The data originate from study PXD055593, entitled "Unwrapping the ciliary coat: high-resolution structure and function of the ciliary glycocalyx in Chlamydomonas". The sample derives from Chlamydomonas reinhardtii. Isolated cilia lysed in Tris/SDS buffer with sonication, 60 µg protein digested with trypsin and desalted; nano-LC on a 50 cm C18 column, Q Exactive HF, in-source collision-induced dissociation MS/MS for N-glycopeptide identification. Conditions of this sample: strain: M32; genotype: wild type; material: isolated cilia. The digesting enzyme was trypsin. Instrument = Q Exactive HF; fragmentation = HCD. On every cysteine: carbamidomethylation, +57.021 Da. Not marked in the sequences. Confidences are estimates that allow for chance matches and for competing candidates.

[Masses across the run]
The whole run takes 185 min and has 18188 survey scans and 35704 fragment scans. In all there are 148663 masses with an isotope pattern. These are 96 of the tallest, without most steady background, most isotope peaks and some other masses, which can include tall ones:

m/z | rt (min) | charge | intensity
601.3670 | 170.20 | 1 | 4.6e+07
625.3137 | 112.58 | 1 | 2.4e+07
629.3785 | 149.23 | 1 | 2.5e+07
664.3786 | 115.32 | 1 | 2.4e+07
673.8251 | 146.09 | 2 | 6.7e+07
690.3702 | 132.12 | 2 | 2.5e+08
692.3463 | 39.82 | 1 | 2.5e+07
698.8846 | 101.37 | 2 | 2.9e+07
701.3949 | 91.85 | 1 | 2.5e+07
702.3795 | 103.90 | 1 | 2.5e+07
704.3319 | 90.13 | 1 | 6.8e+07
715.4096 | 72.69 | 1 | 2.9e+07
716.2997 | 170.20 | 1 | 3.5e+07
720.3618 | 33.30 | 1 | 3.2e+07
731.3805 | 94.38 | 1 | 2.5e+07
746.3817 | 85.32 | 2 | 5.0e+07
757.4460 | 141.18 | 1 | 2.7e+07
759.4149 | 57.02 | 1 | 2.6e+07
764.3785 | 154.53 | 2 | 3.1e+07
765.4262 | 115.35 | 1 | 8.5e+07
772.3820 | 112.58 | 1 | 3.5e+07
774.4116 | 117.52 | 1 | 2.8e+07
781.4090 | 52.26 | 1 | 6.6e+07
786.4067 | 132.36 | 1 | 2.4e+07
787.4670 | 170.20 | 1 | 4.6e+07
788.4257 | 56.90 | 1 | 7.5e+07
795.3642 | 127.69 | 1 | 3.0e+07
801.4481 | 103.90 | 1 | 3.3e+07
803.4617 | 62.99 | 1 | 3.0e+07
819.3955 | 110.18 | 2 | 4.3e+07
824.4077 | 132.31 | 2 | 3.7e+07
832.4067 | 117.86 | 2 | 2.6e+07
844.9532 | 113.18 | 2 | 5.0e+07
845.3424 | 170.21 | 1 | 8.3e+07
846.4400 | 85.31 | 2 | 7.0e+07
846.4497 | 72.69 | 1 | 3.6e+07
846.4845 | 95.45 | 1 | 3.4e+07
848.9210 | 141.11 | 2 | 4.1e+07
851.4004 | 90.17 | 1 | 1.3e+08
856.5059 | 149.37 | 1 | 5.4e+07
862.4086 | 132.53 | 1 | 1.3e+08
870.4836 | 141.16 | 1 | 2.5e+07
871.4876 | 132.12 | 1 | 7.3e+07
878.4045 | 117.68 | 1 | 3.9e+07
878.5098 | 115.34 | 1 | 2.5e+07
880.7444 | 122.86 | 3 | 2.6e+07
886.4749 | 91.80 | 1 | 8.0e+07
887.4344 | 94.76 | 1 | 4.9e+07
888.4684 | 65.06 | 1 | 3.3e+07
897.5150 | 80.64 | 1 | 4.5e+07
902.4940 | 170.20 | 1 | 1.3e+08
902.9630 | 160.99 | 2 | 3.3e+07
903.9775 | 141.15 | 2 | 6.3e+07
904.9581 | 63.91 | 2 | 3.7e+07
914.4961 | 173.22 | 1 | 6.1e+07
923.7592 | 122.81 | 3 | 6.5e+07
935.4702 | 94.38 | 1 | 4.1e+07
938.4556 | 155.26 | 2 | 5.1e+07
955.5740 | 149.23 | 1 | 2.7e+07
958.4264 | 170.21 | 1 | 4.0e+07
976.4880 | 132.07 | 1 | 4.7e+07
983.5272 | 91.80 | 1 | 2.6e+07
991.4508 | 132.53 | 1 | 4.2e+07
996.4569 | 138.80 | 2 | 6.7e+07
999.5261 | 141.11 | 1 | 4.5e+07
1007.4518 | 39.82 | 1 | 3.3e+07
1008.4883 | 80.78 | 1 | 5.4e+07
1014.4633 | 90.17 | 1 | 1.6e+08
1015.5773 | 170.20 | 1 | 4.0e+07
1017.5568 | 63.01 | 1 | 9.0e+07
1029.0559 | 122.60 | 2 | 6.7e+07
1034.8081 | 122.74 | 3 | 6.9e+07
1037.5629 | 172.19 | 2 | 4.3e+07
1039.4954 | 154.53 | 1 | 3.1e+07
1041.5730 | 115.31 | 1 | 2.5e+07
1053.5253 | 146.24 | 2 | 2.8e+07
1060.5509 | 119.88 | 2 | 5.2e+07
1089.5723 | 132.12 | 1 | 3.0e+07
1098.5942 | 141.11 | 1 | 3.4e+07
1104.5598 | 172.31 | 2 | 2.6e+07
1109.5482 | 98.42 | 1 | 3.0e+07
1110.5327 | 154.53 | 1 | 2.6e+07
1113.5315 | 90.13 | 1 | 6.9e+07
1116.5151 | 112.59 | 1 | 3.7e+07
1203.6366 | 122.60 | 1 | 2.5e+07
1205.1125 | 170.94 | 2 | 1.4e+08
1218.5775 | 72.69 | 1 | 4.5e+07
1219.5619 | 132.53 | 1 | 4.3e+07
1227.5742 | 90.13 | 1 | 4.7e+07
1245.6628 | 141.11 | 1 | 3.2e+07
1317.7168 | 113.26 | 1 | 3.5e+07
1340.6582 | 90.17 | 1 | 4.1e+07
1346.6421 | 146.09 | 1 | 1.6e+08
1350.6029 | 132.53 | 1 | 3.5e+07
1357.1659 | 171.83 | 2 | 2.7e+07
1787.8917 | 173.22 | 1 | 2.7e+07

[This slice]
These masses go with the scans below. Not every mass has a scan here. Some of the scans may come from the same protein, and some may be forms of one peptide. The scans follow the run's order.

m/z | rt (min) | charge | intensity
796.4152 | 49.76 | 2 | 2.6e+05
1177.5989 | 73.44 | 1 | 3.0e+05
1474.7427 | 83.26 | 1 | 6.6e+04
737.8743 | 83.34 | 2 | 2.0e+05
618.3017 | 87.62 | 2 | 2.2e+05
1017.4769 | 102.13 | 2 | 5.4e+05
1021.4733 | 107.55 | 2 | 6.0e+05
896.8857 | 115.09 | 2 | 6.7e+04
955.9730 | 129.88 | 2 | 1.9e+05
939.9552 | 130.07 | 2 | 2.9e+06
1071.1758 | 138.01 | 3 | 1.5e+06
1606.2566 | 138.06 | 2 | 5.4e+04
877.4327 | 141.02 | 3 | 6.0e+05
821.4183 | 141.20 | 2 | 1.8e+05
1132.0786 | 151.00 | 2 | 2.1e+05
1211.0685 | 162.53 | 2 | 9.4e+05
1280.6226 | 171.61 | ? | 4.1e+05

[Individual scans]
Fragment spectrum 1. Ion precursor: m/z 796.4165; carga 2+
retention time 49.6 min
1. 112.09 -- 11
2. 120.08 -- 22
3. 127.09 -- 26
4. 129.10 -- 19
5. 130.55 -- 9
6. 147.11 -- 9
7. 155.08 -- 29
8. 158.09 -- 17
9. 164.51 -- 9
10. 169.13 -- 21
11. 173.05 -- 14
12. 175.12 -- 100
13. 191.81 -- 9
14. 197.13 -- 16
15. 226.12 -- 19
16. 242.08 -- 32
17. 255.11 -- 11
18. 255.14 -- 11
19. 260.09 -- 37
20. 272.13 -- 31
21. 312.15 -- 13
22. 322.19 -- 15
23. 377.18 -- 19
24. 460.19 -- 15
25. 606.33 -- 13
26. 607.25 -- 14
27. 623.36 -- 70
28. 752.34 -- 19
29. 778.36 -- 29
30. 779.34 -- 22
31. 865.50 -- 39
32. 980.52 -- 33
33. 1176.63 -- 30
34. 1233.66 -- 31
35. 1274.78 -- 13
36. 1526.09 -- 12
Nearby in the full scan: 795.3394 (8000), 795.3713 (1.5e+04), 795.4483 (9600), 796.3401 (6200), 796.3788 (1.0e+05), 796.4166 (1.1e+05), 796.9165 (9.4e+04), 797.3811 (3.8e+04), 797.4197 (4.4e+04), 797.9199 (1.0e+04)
Candidates, best first:
- DGSVGPVDNKPTLHR 99%
From: Dynein gamma chain, flagellar outer arm (ODA2, Q39575)
Ions assigned: 112.09 imm R-NH3; 127.09 internal GP-CO; 155.08 internal GP; 158.09 y1-NH3; 169.13 internal PV-CO; 173.05 b2; 175.12 y1; 197.13 internal PV; 242.08 b3-H2O; 260.09 b3; 606.33 y5-NH3; 623.36 y5; 865.50 y7; 980.52 y8; 1176.63 y10; 1233.66 y11

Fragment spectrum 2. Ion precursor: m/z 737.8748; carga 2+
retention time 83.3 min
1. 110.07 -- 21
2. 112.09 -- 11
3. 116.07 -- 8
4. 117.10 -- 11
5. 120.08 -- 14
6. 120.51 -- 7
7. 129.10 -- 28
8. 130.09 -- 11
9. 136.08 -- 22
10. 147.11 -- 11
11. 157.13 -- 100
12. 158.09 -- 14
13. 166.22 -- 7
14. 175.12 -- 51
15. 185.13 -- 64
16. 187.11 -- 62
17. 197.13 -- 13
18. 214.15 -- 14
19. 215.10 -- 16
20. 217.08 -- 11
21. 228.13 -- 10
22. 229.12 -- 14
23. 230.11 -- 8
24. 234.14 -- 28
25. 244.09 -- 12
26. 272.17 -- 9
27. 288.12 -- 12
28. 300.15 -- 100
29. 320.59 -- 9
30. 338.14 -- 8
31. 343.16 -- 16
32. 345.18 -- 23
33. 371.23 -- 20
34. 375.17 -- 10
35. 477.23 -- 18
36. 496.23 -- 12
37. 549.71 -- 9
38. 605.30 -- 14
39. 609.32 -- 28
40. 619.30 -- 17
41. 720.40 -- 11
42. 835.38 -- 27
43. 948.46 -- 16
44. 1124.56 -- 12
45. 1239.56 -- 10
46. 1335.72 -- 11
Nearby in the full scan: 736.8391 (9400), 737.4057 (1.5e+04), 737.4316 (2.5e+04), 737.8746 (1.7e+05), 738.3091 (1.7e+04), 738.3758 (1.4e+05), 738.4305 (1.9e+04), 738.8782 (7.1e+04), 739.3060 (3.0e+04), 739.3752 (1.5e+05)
Candidates, best first:
- ALDVQITDAANESK 99%
From: a variant or close relative of Dynein gamma chain, flagellar outer arm (ODA2, Q39575)
Ions assigned: 129.10 y1-H2O; 130.09 y1-NH3; 147.11 y1; 157.13 a2; 185.13 b2; 187.11 internal DV-CO; 215.10 internal DV; 217.08 internal TD; 228.13 internal VQ; 229.12 internal LD; 234.14 y2; 244.09 internal NE; 288.12 internal TDA; 300.15 b3; 343.16 internal DVQ; 345.18 y3-H2O; 477.23 y4; 619.30 y6; 835.38 y8; 948.46 y9

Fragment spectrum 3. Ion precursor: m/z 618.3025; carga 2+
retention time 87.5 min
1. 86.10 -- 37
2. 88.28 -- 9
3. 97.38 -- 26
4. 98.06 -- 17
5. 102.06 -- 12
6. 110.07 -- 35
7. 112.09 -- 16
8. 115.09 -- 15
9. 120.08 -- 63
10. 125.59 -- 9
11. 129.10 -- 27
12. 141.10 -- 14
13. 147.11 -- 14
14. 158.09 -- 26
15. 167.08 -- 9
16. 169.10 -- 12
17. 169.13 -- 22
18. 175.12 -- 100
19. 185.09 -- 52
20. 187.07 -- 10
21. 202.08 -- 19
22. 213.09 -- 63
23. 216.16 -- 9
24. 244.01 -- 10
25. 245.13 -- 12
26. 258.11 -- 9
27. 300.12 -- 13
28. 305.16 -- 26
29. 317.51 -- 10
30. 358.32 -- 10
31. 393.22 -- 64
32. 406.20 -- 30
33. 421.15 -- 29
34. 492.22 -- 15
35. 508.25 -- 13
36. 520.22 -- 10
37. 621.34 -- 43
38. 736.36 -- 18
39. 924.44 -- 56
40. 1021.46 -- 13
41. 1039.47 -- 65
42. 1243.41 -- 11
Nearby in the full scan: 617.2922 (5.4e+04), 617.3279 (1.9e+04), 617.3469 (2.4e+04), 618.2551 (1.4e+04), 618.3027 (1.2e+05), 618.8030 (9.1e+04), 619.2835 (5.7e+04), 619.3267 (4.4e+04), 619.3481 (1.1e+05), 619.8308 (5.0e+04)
Candidates, best first:
- VPDSTDIDAFR 99%
From: a variant or close relative of Dynein gamma chain, flagellar outer arm (ODA2, Q39575)
Ions assigned: 86.10 imm L/I; 112.09 imm R-NH3; 120.08 imm F; 158.09 y1-NH3; 169.13 a2; 175.12 y1; 185.09 internal PD-CO; 187.07 internal DA; 213.09 internal PD; 300.12 internal PDS; 305.16 y2-NH3; 393.22 y3; 508.25 y4; 621.34 y5; 736.36 y6; 924.44 y8; 1021.46 y9-H2O; 1039.47 y9

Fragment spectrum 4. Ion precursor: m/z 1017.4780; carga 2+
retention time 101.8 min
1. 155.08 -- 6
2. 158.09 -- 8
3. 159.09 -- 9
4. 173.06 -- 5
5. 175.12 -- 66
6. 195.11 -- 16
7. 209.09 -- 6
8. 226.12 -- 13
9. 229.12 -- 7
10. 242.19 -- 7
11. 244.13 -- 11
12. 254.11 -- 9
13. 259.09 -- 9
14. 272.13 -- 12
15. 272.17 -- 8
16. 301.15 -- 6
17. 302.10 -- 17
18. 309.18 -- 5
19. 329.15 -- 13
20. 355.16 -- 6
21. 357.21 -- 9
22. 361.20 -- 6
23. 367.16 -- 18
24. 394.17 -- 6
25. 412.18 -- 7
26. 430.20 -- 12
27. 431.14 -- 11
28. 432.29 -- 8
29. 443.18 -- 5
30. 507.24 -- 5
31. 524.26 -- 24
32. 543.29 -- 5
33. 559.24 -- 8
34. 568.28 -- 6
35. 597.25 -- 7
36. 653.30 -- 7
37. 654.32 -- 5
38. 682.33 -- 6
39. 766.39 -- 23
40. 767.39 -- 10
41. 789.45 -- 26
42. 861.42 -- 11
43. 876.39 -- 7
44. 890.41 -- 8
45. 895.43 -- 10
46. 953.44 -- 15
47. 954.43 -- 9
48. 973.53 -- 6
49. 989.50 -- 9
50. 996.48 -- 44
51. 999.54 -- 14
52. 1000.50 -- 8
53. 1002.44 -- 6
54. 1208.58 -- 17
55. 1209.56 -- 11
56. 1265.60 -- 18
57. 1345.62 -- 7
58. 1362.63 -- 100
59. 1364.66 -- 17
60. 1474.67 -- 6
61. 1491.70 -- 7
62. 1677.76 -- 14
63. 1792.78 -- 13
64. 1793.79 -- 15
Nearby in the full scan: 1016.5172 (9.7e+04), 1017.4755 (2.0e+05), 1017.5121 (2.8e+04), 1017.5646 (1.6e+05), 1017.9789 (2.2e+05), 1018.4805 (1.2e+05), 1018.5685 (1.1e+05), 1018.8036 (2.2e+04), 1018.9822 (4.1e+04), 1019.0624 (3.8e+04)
Candidates, best first:
- IKDGEEPGPDTELEYWR 99%
From: a variant or close relative of Dynein gamma chain, flagellar outer arm (ODA2, Q39575)
Ions assigned: 155.08 internal PG; 158.09 y1-NH3; 159.09 imm W; 173.06 internal DG; 175.12 y1; 242.19 b2; 244.13 internal KD; 259.09 internal EE; 301.15 internal KDG; 302.10 internal DGE; 357.21 b3; 361.20 y2; 367.16 internal PGPD; 430.20 internal KDGE; 431.14 internal DGEE; 443.18 internal PDTE; 507.24 y3-NH3; 524.26 y3; 543.29 b5; 653.30 y4; 654.32 b6-H2O; 682.33 b13-H2O 2+; 766.39 y5; 895.43 y6; 996.48 y7; 1208.58 y9; 1265.60 y10; 1345.62 y11-NH3; 1362.63 y11; 1364.66 b13-NH3; 1474.67 y12-NH3; 1491.70 y12; 1677.76 y14; 1792.78 y15; 1793.79 y15 isotope

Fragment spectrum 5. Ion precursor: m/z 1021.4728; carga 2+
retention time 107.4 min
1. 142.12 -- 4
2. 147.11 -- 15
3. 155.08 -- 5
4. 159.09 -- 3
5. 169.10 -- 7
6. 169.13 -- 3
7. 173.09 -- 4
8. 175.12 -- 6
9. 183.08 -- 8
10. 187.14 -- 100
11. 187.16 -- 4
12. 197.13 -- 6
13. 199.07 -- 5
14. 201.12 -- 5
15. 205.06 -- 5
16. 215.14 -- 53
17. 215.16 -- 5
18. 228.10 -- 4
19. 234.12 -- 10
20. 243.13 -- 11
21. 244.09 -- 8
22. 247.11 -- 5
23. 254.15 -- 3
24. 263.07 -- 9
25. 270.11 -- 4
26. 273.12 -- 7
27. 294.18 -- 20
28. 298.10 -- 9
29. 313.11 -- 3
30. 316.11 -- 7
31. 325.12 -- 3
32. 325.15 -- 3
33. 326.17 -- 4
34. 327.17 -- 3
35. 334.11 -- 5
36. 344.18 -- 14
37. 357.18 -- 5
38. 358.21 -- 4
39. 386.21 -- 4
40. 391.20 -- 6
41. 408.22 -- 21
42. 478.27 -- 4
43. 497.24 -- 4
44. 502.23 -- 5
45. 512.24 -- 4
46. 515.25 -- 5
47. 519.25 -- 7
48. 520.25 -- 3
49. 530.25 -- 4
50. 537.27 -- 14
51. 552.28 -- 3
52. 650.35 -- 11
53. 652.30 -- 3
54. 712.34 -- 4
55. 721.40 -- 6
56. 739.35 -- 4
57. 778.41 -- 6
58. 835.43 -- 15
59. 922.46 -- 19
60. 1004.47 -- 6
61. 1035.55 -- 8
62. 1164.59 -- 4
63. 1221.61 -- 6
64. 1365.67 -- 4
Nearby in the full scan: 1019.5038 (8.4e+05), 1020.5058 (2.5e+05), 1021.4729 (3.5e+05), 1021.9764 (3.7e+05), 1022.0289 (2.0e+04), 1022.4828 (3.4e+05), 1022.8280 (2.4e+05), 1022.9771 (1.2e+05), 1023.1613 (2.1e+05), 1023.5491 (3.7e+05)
Candidates, best first:
- TLEADM[Oxidation]GSGELSGGALENFK 99%
From: a variant or close relative of Dynein gamma chain, flagellar outer arm (ODA2, Q39575)
Ions assigned: 147.11 y1; 187.14 a2; 197.13 b2-H2O; 201.12 internal LS; 205.06 internal M[Oxidation]G; 215.14 b2; 243.13 internal LE; 244.09 internal EN; 263.07 internal DM[Oxidation]; 273.12 internal SGGA; 294.18 y2; 298.10 internal EAD-H2O; 316.11 internal EAD; 326.17 b3-H2O; 334.11 internal ADM[Oxidation]; 344.18 b3; 357.18 internal LEN; 391.20 y3-NH3; 408.22 y3; 512.24 b5-H2O; 519.25 y4-H2O; 520.25 y4-NH3; 530.25 b5; 537.27 y4; 650.35 y5; 721.40 y6; 778.41 y7; 835.43 y8; 922.46 y9; 1035.55 y10; 1164.59 y11; 1221.61 y12; 1365.67 y14

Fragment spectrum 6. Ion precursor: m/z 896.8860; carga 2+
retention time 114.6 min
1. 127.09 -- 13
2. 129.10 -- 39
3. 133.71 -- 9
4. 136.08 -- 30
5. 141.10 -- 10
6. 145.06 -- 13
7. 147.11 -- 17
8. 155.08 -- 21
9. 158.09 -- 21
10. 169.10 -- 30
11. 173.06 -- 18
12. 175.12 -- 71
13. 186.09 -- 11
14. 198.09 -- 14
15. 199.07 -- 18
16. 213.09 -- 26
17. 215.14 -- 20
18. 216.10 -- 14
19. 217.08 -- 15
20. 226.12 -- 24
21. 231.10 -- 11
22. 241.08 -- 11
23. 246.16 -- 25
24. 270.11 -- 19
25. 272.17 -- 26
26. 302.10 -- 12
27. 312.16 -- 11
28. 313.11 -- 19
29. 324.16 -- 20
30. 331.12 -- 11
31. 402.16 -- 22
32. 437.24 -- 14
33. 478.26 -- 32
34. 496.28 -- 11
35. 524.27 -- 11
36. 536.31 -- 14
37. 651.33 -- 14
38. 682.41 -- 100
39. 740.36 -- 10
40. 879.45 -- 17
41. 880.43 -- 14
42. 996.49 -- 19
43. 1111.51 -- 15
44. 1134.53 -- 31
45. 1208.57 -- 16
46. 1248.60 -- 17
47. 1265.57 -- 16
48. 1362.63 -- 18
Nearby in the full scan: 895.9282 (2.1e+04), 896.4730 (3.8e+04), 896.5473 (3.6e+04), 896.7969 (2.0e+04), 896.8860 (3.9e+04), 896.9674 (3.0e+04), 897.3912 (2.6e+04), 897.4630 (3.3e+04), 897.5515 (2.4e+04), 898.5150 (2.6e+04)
Relative to scan 4, the neutral mass is about 241.18 Da lighter. The peaks in common include that scan's y1, y3, y7, y9, y10 and y11. Moved by the same mass: scan 4's b5 to 302.10 (b3 here).
Candidates, best first:
- DGEEPGPDTELEYWR 99%
From: a variant or close relative of Dynein gamma chain, flagellar outer arm (ODA2, Q39575)
Ions assigned: 136.08 imm Y; 145.06 a2; 158.09 y1-NH3; 173.06 b2; 175.12 y1; 270.11 internal GPD; 302.10 b3; 524.27 y3; 996.49 y7; 1111.51 y8; 1208.57 y9; 1265.57 y10; 1362.63 y11

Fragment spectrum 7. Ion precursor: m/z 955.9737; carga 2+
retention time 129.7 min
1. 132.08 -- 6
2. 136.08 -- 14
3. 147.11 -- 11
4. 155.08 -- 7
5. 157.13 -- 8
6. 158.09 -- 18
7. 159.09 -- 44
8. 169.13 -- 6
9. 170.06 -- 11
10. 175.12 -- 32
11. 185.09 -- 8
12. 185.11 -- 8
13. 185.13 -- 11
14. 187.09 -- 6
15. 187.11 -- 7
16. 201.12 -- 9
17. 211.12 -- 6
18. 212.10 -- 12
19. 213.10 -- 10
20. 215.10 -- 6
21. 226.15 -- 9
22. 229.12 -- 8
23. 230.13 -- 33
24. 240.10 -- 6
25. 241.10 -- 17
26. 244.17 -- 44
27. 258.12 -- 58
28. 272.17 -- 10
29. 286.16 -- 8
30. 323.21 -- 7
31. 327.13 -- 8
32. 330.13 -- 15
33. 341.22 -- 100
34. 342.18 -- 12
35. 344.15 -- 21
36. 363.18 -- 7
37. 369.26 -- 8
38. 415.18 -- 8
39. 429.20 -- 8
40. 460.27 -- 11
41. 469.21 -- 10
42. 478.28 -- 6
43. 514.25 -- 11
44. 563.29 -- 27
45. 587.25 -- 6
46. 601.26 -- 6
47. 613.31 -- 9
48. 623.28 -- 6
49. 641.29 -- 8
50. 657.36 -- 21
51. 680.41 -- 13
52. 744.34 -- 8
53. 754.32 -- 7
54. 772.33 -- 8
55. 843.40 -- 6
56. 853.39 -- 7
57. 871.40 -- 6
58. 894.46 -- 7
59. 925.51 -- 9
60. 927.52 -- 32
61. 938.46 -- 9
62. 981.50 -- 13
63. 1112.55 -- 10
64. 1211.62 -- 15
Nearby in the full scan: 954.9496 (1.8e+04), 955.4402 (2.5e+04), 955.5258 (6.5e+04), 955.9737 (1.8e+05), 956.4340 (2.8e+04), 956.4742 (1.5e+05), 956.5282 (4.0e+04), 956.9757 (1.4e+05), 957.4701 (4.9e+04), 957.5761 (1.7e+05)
Candidates, best first:
- WALDDVVMSSEVTHPPK 99%
From: a variant or close relative of Dynein gamma chain, flagellar outer arm (ODA2, Q39575)
Ions assigned: 147.11 y1; 159.09 imm W; 226.15 y2-H2O; 230.13 a2; 244.17 y2; 258.12 b2; 323.21 y3-H2O; 330.13 internal DDV; 341.22 y3; 344.15 internal LDD; 415.18 internal ALDD; 429.20 internal DDVV; 460.27 y4-H2O; 478.28 y4; 601.26 b5; 894.46 y8; 981.50 y9; 1112.55 y10; 1211.62 y11

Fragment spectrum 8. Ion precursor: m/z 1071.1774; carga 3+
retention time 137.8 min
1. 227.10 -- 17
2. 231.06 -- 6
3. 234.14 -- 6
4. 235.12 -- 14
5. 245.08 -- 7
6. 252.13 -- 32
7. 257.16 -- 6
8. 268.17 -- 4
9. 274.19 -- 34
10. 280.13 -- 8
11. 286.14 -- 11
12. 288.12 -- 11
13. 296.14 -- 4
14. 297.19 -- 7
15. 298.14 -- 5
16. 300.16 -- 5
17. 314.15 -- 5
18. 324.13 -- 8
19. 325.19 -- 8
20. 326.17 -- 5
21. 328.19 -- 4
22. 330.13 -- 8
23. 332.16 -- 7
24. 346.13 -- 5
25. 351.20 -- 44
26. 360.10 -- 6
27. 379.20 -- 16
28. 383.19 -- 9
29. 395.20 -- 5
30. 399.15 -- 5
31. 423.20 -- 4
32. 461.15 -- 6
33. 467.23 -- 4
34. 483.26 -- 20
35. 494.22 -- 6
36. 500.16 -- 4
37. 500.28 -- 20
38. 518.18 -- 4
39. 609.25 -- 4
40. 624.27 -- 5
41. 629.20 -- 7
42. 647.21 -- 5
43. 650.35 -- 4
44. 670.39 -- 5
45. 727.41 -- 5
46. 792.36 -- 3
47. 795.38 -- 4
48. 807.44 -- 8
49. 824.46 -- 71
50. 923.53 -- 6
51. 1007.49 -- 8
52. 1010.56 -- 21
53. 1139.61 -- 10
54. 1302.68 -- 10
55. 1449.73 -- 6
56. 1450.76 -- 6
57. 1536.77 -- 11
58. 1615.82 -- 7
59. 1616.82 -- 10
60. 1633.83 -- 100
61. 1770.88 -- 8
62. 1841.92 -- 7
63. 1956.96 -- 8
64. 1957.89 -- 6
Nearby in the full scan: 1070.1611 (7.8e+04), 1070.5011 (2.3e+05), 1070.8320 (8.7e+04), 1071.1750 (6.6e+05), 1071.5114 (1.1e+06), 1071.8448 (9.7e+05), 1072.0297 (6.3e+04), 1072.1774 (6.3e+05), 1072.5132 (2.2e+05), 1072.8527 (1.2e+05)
Candidates, best first:
- EPAVDDETGEIVDAHPSFYESVPGGLPEVR 99%
From: a variant or close relative of Dynein gamma chain, flagellar outer arm (ODA2, Q39575)
Ions assigned: 227.10 b2; 231.06 internal DD; 235.12 internal HP; 245.08 internal DE; 257.16 y2-NH3; 268.17 internal PAV; 274.19 y2; 280.13 b3-H2O; 286.14 internal AVD; 288.12 internal ETG; 298.14 b3; 300.16 internal GEI; 314.15 internal PSF-H2O; 324.13 internal DAH; 325.19 internal PGGL; 326.17 internal PEV; 328.19 internal IVD; 330.13 internal VDD; 332.16 internal PSF; 346.13 internal DET; 360.10 internal DDE; 379.20 b4-H2O; 383.19 internal PAVD; 423.20 internal VDAH; 461.15 internal DDET; 483.26 y4-NH3; 494.22 b5-H2O; 500.28 y4; 609.25 b6-H2O; 624.27 internal PSFYE; 670.39 y6; 727.41 y7; 807.44 y8-NH3; 824.46 y8; 923.53 y9; 1010.56 y10; 1139.61 y11; 1302.68 y12; 1449.73 y13; 1536.77 y14; 1615.82 y15-H2O; 1616.82 y15-H2O isotope; 1633.83 y15; 1770.88 y16; 1841.92 y17; 1956.96 y18

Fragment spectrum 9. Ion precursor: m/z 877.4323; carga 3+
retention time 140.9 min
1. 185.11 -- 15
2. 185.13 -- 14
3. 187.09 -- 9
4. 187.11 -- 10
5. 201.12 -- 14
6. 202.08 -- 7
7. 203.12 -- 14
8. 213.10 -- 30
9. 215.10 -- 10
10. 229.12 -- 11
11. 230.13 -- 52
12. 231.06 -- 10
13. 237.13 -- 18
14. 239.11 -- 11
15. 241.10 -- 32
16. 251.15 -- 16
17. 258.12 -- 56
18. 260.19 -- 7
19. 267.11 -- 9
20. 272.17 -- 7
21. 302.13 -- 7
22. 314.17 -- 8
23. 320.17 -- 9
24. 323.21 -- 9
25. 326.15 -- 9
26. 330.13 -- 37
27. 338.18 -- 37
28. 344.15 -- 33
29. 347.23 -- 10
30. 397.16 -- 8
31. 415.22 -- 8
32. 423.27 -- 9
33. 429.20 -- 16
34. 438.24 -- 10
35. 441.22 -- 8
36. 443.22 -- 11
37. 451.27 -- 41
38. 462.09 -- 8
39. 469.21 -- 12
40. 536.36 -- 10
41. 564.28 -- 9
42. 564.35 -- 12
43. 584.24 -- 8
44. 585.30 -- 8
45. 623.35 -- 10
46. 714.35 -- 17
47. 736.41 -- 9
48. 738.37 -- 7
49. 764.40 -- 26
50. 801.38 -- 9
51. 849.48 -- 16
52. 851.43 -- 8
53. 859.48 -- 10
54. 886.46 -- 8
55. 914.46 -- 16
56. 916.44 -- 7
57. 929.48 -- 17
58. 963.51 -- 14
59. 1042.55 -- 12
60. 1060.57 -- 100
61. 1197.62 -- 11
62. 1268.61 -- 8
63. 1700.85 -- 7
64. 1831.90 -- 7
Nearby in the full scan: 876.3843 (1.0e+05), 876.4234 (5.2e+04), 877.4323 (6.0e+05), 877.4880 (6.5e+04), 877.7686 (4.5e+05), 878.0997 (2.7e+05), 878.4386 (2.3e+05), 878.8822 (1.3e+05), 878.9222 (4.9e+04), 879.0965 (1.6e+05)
Relative to scan 7, the neutral mass is about 719.34 Da heavier. Recurring here: that scan's b2. Moved by the same mass: that scan's y2 to 963.51 (y8 here), y3 to 1060.57 (y9 here), y4 to 1197.62 (y10 here), y9 to 1700.85 (y15 here), y10 to 1831.90 (y16 here).
Candidates, best first:
- WALDDVVMSSEVTHPPKDFESLK 90%
From: a variant or close relative of Dynein gamma chain, flagellar outer arm (ODA2, Q39575)
Ions assigned: 230.13 a2; 258.12 b2; 260.19 y2; 314.17 internal DVV; 320.17 internal VTH-H2O; 323.21 internal PPK; 330.13 internal DDV; 338.18 internal VTH; 344.15 internal LDD; 347.23 y3; 429.20 internal DDVV; 438.24 internal PPKD; 443.22 internal LDDV; 585.30 internal PPKDF; 623.35 y5; 714.35 internal PPKDFE; 738.37 y6; 916.44 y16 2+; 963.51 y8; 1042.55 y9-H2O; 1060.57 y9; 1197.62 y10; 1700.85 y15; 1831.90 y16

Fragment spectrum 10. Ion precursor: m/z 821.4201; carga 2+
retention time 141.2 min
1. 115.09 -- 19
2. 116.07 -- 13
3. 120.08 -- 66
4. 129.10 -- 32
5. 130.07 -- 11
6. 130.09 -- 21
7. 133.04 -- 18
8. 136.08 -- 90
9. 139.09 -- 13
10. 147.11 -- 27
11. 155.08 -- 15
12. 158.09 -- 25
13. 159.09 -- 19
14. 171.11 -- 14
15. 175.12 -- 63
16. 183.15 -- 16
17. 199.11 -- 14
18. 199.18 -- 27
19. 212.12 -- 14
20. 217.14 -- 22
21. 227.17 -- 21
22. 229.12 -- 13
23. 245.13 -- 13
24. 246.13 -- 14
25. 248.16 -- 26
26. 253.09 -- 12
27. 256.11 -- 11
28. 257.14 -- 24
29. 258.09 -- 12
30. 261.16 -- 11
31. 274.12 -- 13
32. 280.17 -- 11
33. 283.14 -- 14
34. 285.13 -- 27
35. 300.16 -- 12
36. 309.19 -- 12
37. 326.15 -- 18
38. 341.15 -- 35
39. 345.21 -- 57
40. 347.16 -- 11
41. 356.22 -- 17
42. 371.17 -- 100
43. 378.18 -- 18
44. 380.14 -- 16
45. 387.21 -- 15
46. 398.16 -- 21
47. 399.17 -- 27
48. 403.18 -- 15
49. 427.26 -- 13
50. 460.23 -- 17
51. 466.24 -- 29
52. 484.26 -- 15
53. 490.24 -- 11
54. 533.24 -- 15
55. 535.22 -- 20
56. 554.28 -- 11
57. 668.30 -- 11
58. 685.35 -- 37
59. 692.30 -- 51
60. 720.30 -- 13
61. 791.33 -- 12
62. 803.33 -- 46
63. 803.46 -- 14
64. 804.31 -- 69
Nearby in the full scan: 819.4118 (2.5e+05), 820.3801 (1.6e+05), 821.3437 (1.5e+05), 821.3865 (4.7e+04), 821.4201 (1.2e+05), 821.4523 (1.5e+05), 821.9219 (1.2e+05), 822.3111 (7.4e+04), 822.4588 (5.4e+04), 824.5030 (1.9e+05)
Candidates, best first:
- CPLICLLSPGADPTK 99%
From: a variant or close relative of Dynein gamma chain, flagellar outer arm (ODA2, Q39575)
Ions assigned: 129.10 y1-H2O; 130.09 y1-NH3; 133.04 a1; 147.11 y1; 248.16 y2; 258.09 b2; 341.15 internal PGAD; 345.21 y3; 371.17 b3; 378.18 y8-NH3 2+; 387.21 internal LIC; 466.24 b4-H2O; 484.26 b4; 685.35 y7

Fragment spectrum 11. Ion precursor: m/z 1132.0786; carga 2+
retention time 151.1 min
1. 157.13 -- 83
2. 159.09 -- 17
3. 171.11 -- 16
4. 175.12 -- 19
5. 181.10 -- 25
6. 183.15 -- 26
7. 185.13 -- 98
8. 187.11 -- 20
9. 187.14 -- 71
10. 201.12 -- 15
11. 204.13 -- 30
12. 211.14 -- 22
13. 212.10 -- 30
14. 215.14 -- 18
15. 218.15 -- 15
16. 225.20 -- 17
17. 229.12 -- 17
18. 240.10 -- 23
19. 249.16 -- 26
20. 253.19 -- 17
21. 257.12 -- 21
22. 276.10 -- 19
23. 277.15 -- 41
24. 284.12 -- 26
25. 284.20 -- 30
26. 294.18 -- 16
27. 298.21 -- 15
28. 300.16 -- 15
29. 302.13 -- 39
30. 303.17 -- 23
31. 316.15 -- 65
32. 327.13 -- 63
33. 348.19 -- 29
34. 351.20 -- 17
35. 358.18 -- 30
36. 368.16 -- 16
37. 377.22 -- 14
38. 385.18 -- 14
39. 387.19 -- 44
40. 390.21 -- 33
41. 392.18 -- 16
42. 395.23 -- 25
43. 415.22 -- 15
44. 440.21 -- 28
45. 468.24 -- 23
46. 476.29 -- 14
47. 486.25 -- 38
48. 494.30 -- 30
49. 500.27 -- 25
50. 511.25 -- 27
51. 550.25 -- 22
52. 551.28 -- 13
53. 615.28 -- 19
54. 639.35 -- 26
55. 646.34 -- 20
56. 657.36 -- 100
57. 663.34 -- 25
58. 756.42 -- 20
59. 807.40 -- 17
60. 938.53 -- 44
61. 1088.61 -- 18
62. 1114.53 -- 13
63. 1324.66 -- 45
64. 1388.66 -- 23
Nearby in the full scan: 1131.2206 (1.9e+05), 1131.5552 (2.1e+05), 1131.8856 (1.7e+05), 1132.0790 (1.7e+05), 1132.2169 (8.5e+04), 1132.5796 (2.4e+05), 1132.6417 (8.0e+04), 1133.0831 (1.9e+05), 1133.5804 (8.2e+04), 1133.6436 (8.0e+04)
Candidates, best first:
- AIVSDLYLPIM[Oxidation]QEQQQWGK 90%
From: Dynein gamma chain, flagellar outer arm (ODA2, Q39575)
Ions assigned: 157.13 a2; 159.09 imm W; 185.13 b2; 187.11 y2-NH3; 204.13 y2; 284.12 internal VSD-H2O; 284.20 b3; 302.13 internal VSD; 316.15 internal SDL; 358.18 internal PIM[Oxidation]; 385.18 internal QQQ; 390.21 y3; 392.18 internal DLY; 415.22 internal IVSD; 468.24 b5-H2O; 486.25 b5; 615.28 internal PIM[Oxidation]QE; 646.34 y5; 1114.53 y9-CH4SO; 1324.66 y11-CH4SO; 1388.66 y11

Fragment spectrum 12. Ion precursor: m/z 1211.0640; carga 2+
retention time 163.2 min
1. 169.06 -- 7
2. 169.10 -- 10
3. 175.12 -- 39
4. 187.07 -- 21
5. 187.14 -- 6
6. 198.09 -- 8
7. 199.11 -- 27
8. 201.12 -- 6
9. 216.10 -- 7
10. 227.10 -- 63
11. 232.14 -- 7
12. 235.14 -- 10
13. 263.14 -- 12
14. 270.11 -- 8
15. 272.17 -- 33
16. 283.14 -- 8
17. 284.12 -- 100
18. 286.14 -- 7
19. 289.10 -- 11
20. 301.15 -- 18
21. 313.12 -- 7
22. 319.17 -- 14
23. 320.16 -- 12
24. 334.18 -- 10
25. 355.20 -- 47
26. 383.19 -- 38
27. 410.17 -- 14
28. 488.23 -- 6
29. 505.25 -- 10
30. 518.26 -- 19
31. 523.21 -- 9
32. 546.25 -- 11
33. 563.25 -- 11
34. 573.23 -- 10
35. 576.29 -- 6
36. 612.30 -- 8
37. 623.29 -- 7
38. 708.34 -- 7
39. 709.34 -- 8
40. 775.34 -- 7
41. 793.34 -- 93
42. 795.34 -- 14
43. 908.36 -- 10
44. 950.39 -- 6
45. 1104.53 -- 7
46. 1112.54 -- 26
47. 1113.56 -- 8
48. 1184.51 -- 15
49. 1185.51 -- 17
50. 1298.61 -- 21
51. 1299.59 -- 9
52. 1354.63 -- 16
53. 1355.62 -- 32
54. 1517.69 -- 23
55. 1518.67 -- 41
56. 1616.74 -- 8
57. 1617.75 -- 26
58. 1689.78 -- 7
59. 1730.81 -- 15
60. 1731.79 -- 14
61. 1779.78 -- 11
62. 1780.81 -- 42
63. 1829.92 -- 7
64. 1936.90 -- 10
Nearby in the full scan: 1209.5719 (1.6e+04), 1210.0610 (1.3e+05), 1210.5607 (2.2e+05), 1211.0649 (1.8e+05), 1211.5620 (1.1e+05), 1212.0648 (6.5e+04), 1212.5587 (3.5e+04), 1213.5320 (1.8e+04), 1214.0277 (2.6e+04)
Candidates, best first:
- EGAPEGVYVYGLYLDGCAWSGR as its M+2 isotope 99%
From: a variant or close relative of Dynein gamma chain, flagellar outer arm (ODA2, Q39575)
Ions assigned: 169.06 b2-H2O; 175.12 y1; 187.07 b2; 232.14 y2; 284.12 internal PEG; 286.14 internal EGV; 289.10 internal GCA; 319.17 y3; 320.16 internal GVY; 334.18 internal YGL; 383.19 internal PEGV; 488.23 y4-NH3; 505.25 y4; 523.21 b6-H2O; 546.25 internal PEGVY; 576.29 y5; 775.34 y7-H2O; 793.34 y7; 908.36 y8; 1184.51 y10; 1185.51 y10 isotope; 1354.63 y12; 1355.62 y12 isotope; 1517.69 y13; 1616.74 y14; 1617.75 y14 isotope

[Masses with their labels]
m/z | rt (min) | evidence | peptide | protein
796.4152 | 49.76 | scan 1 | DGSVGPVDNKPTLHR | ODA2
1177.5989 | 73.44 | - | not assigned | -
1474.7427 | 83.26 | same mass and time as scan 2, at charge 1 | ALDVQITDAANESK | a variant or close relative of ODA2
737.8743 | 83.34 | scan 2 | ALDVQITDAANESK | a variant or close relative of ODA2
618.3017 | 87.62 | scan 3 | VPDSTDIDAFR | a variant or close relative of ODA2
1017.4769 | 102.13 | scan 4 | IKDGEEPGPDTELEYWR | a variant or close relative of ODA2
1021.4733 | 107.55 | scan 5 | TLEADM[Oxidation]GSGELSGGALENFK | a variant or close relative of ODA2
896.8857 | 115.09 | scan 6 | DGEEPGPDTELEYWR | a variant or close relative of ODA2
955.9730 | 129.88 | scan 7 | WALDDVVMSSEVTHPPK | a variant or close relative of ODA2
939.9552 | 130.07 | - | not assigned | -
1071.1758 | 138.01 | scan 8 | EPAVDDETGEIVDAHPSFYESVPGGLPEVR | a variant or close relative of ODA2
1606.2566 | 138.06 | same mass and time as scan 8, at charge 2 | EPAVDDETGEIVDAHPSFYESVPGGLPEVR | a variant or close relative of ODA2
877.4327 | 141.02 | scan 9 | WALDDVVMSSEVTHPPKDFESLK | a variant or close relative of ODA2
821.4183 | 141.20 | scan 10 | CPLICLLSPGADPTK | a variant or close relative of ODA2
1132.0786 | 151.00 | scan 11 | AIVSDLYLPIM[Oxidation]QEQQQWGK | ODA2
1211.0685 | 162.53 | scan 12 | EGAPEGVYVYGLYLDGCAWSGR as its M+2 isotope | a variant or close relative of ODA2
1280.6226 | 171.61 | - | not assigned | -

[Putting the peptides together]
- Scans 1, 2, 3, 4, 5, 6, 7, 8, 9, 10, 11 and 12: 12 peptides of Dynein gamma chain, flagellar outer arm (ODA2, Q39575) or of its close relatives.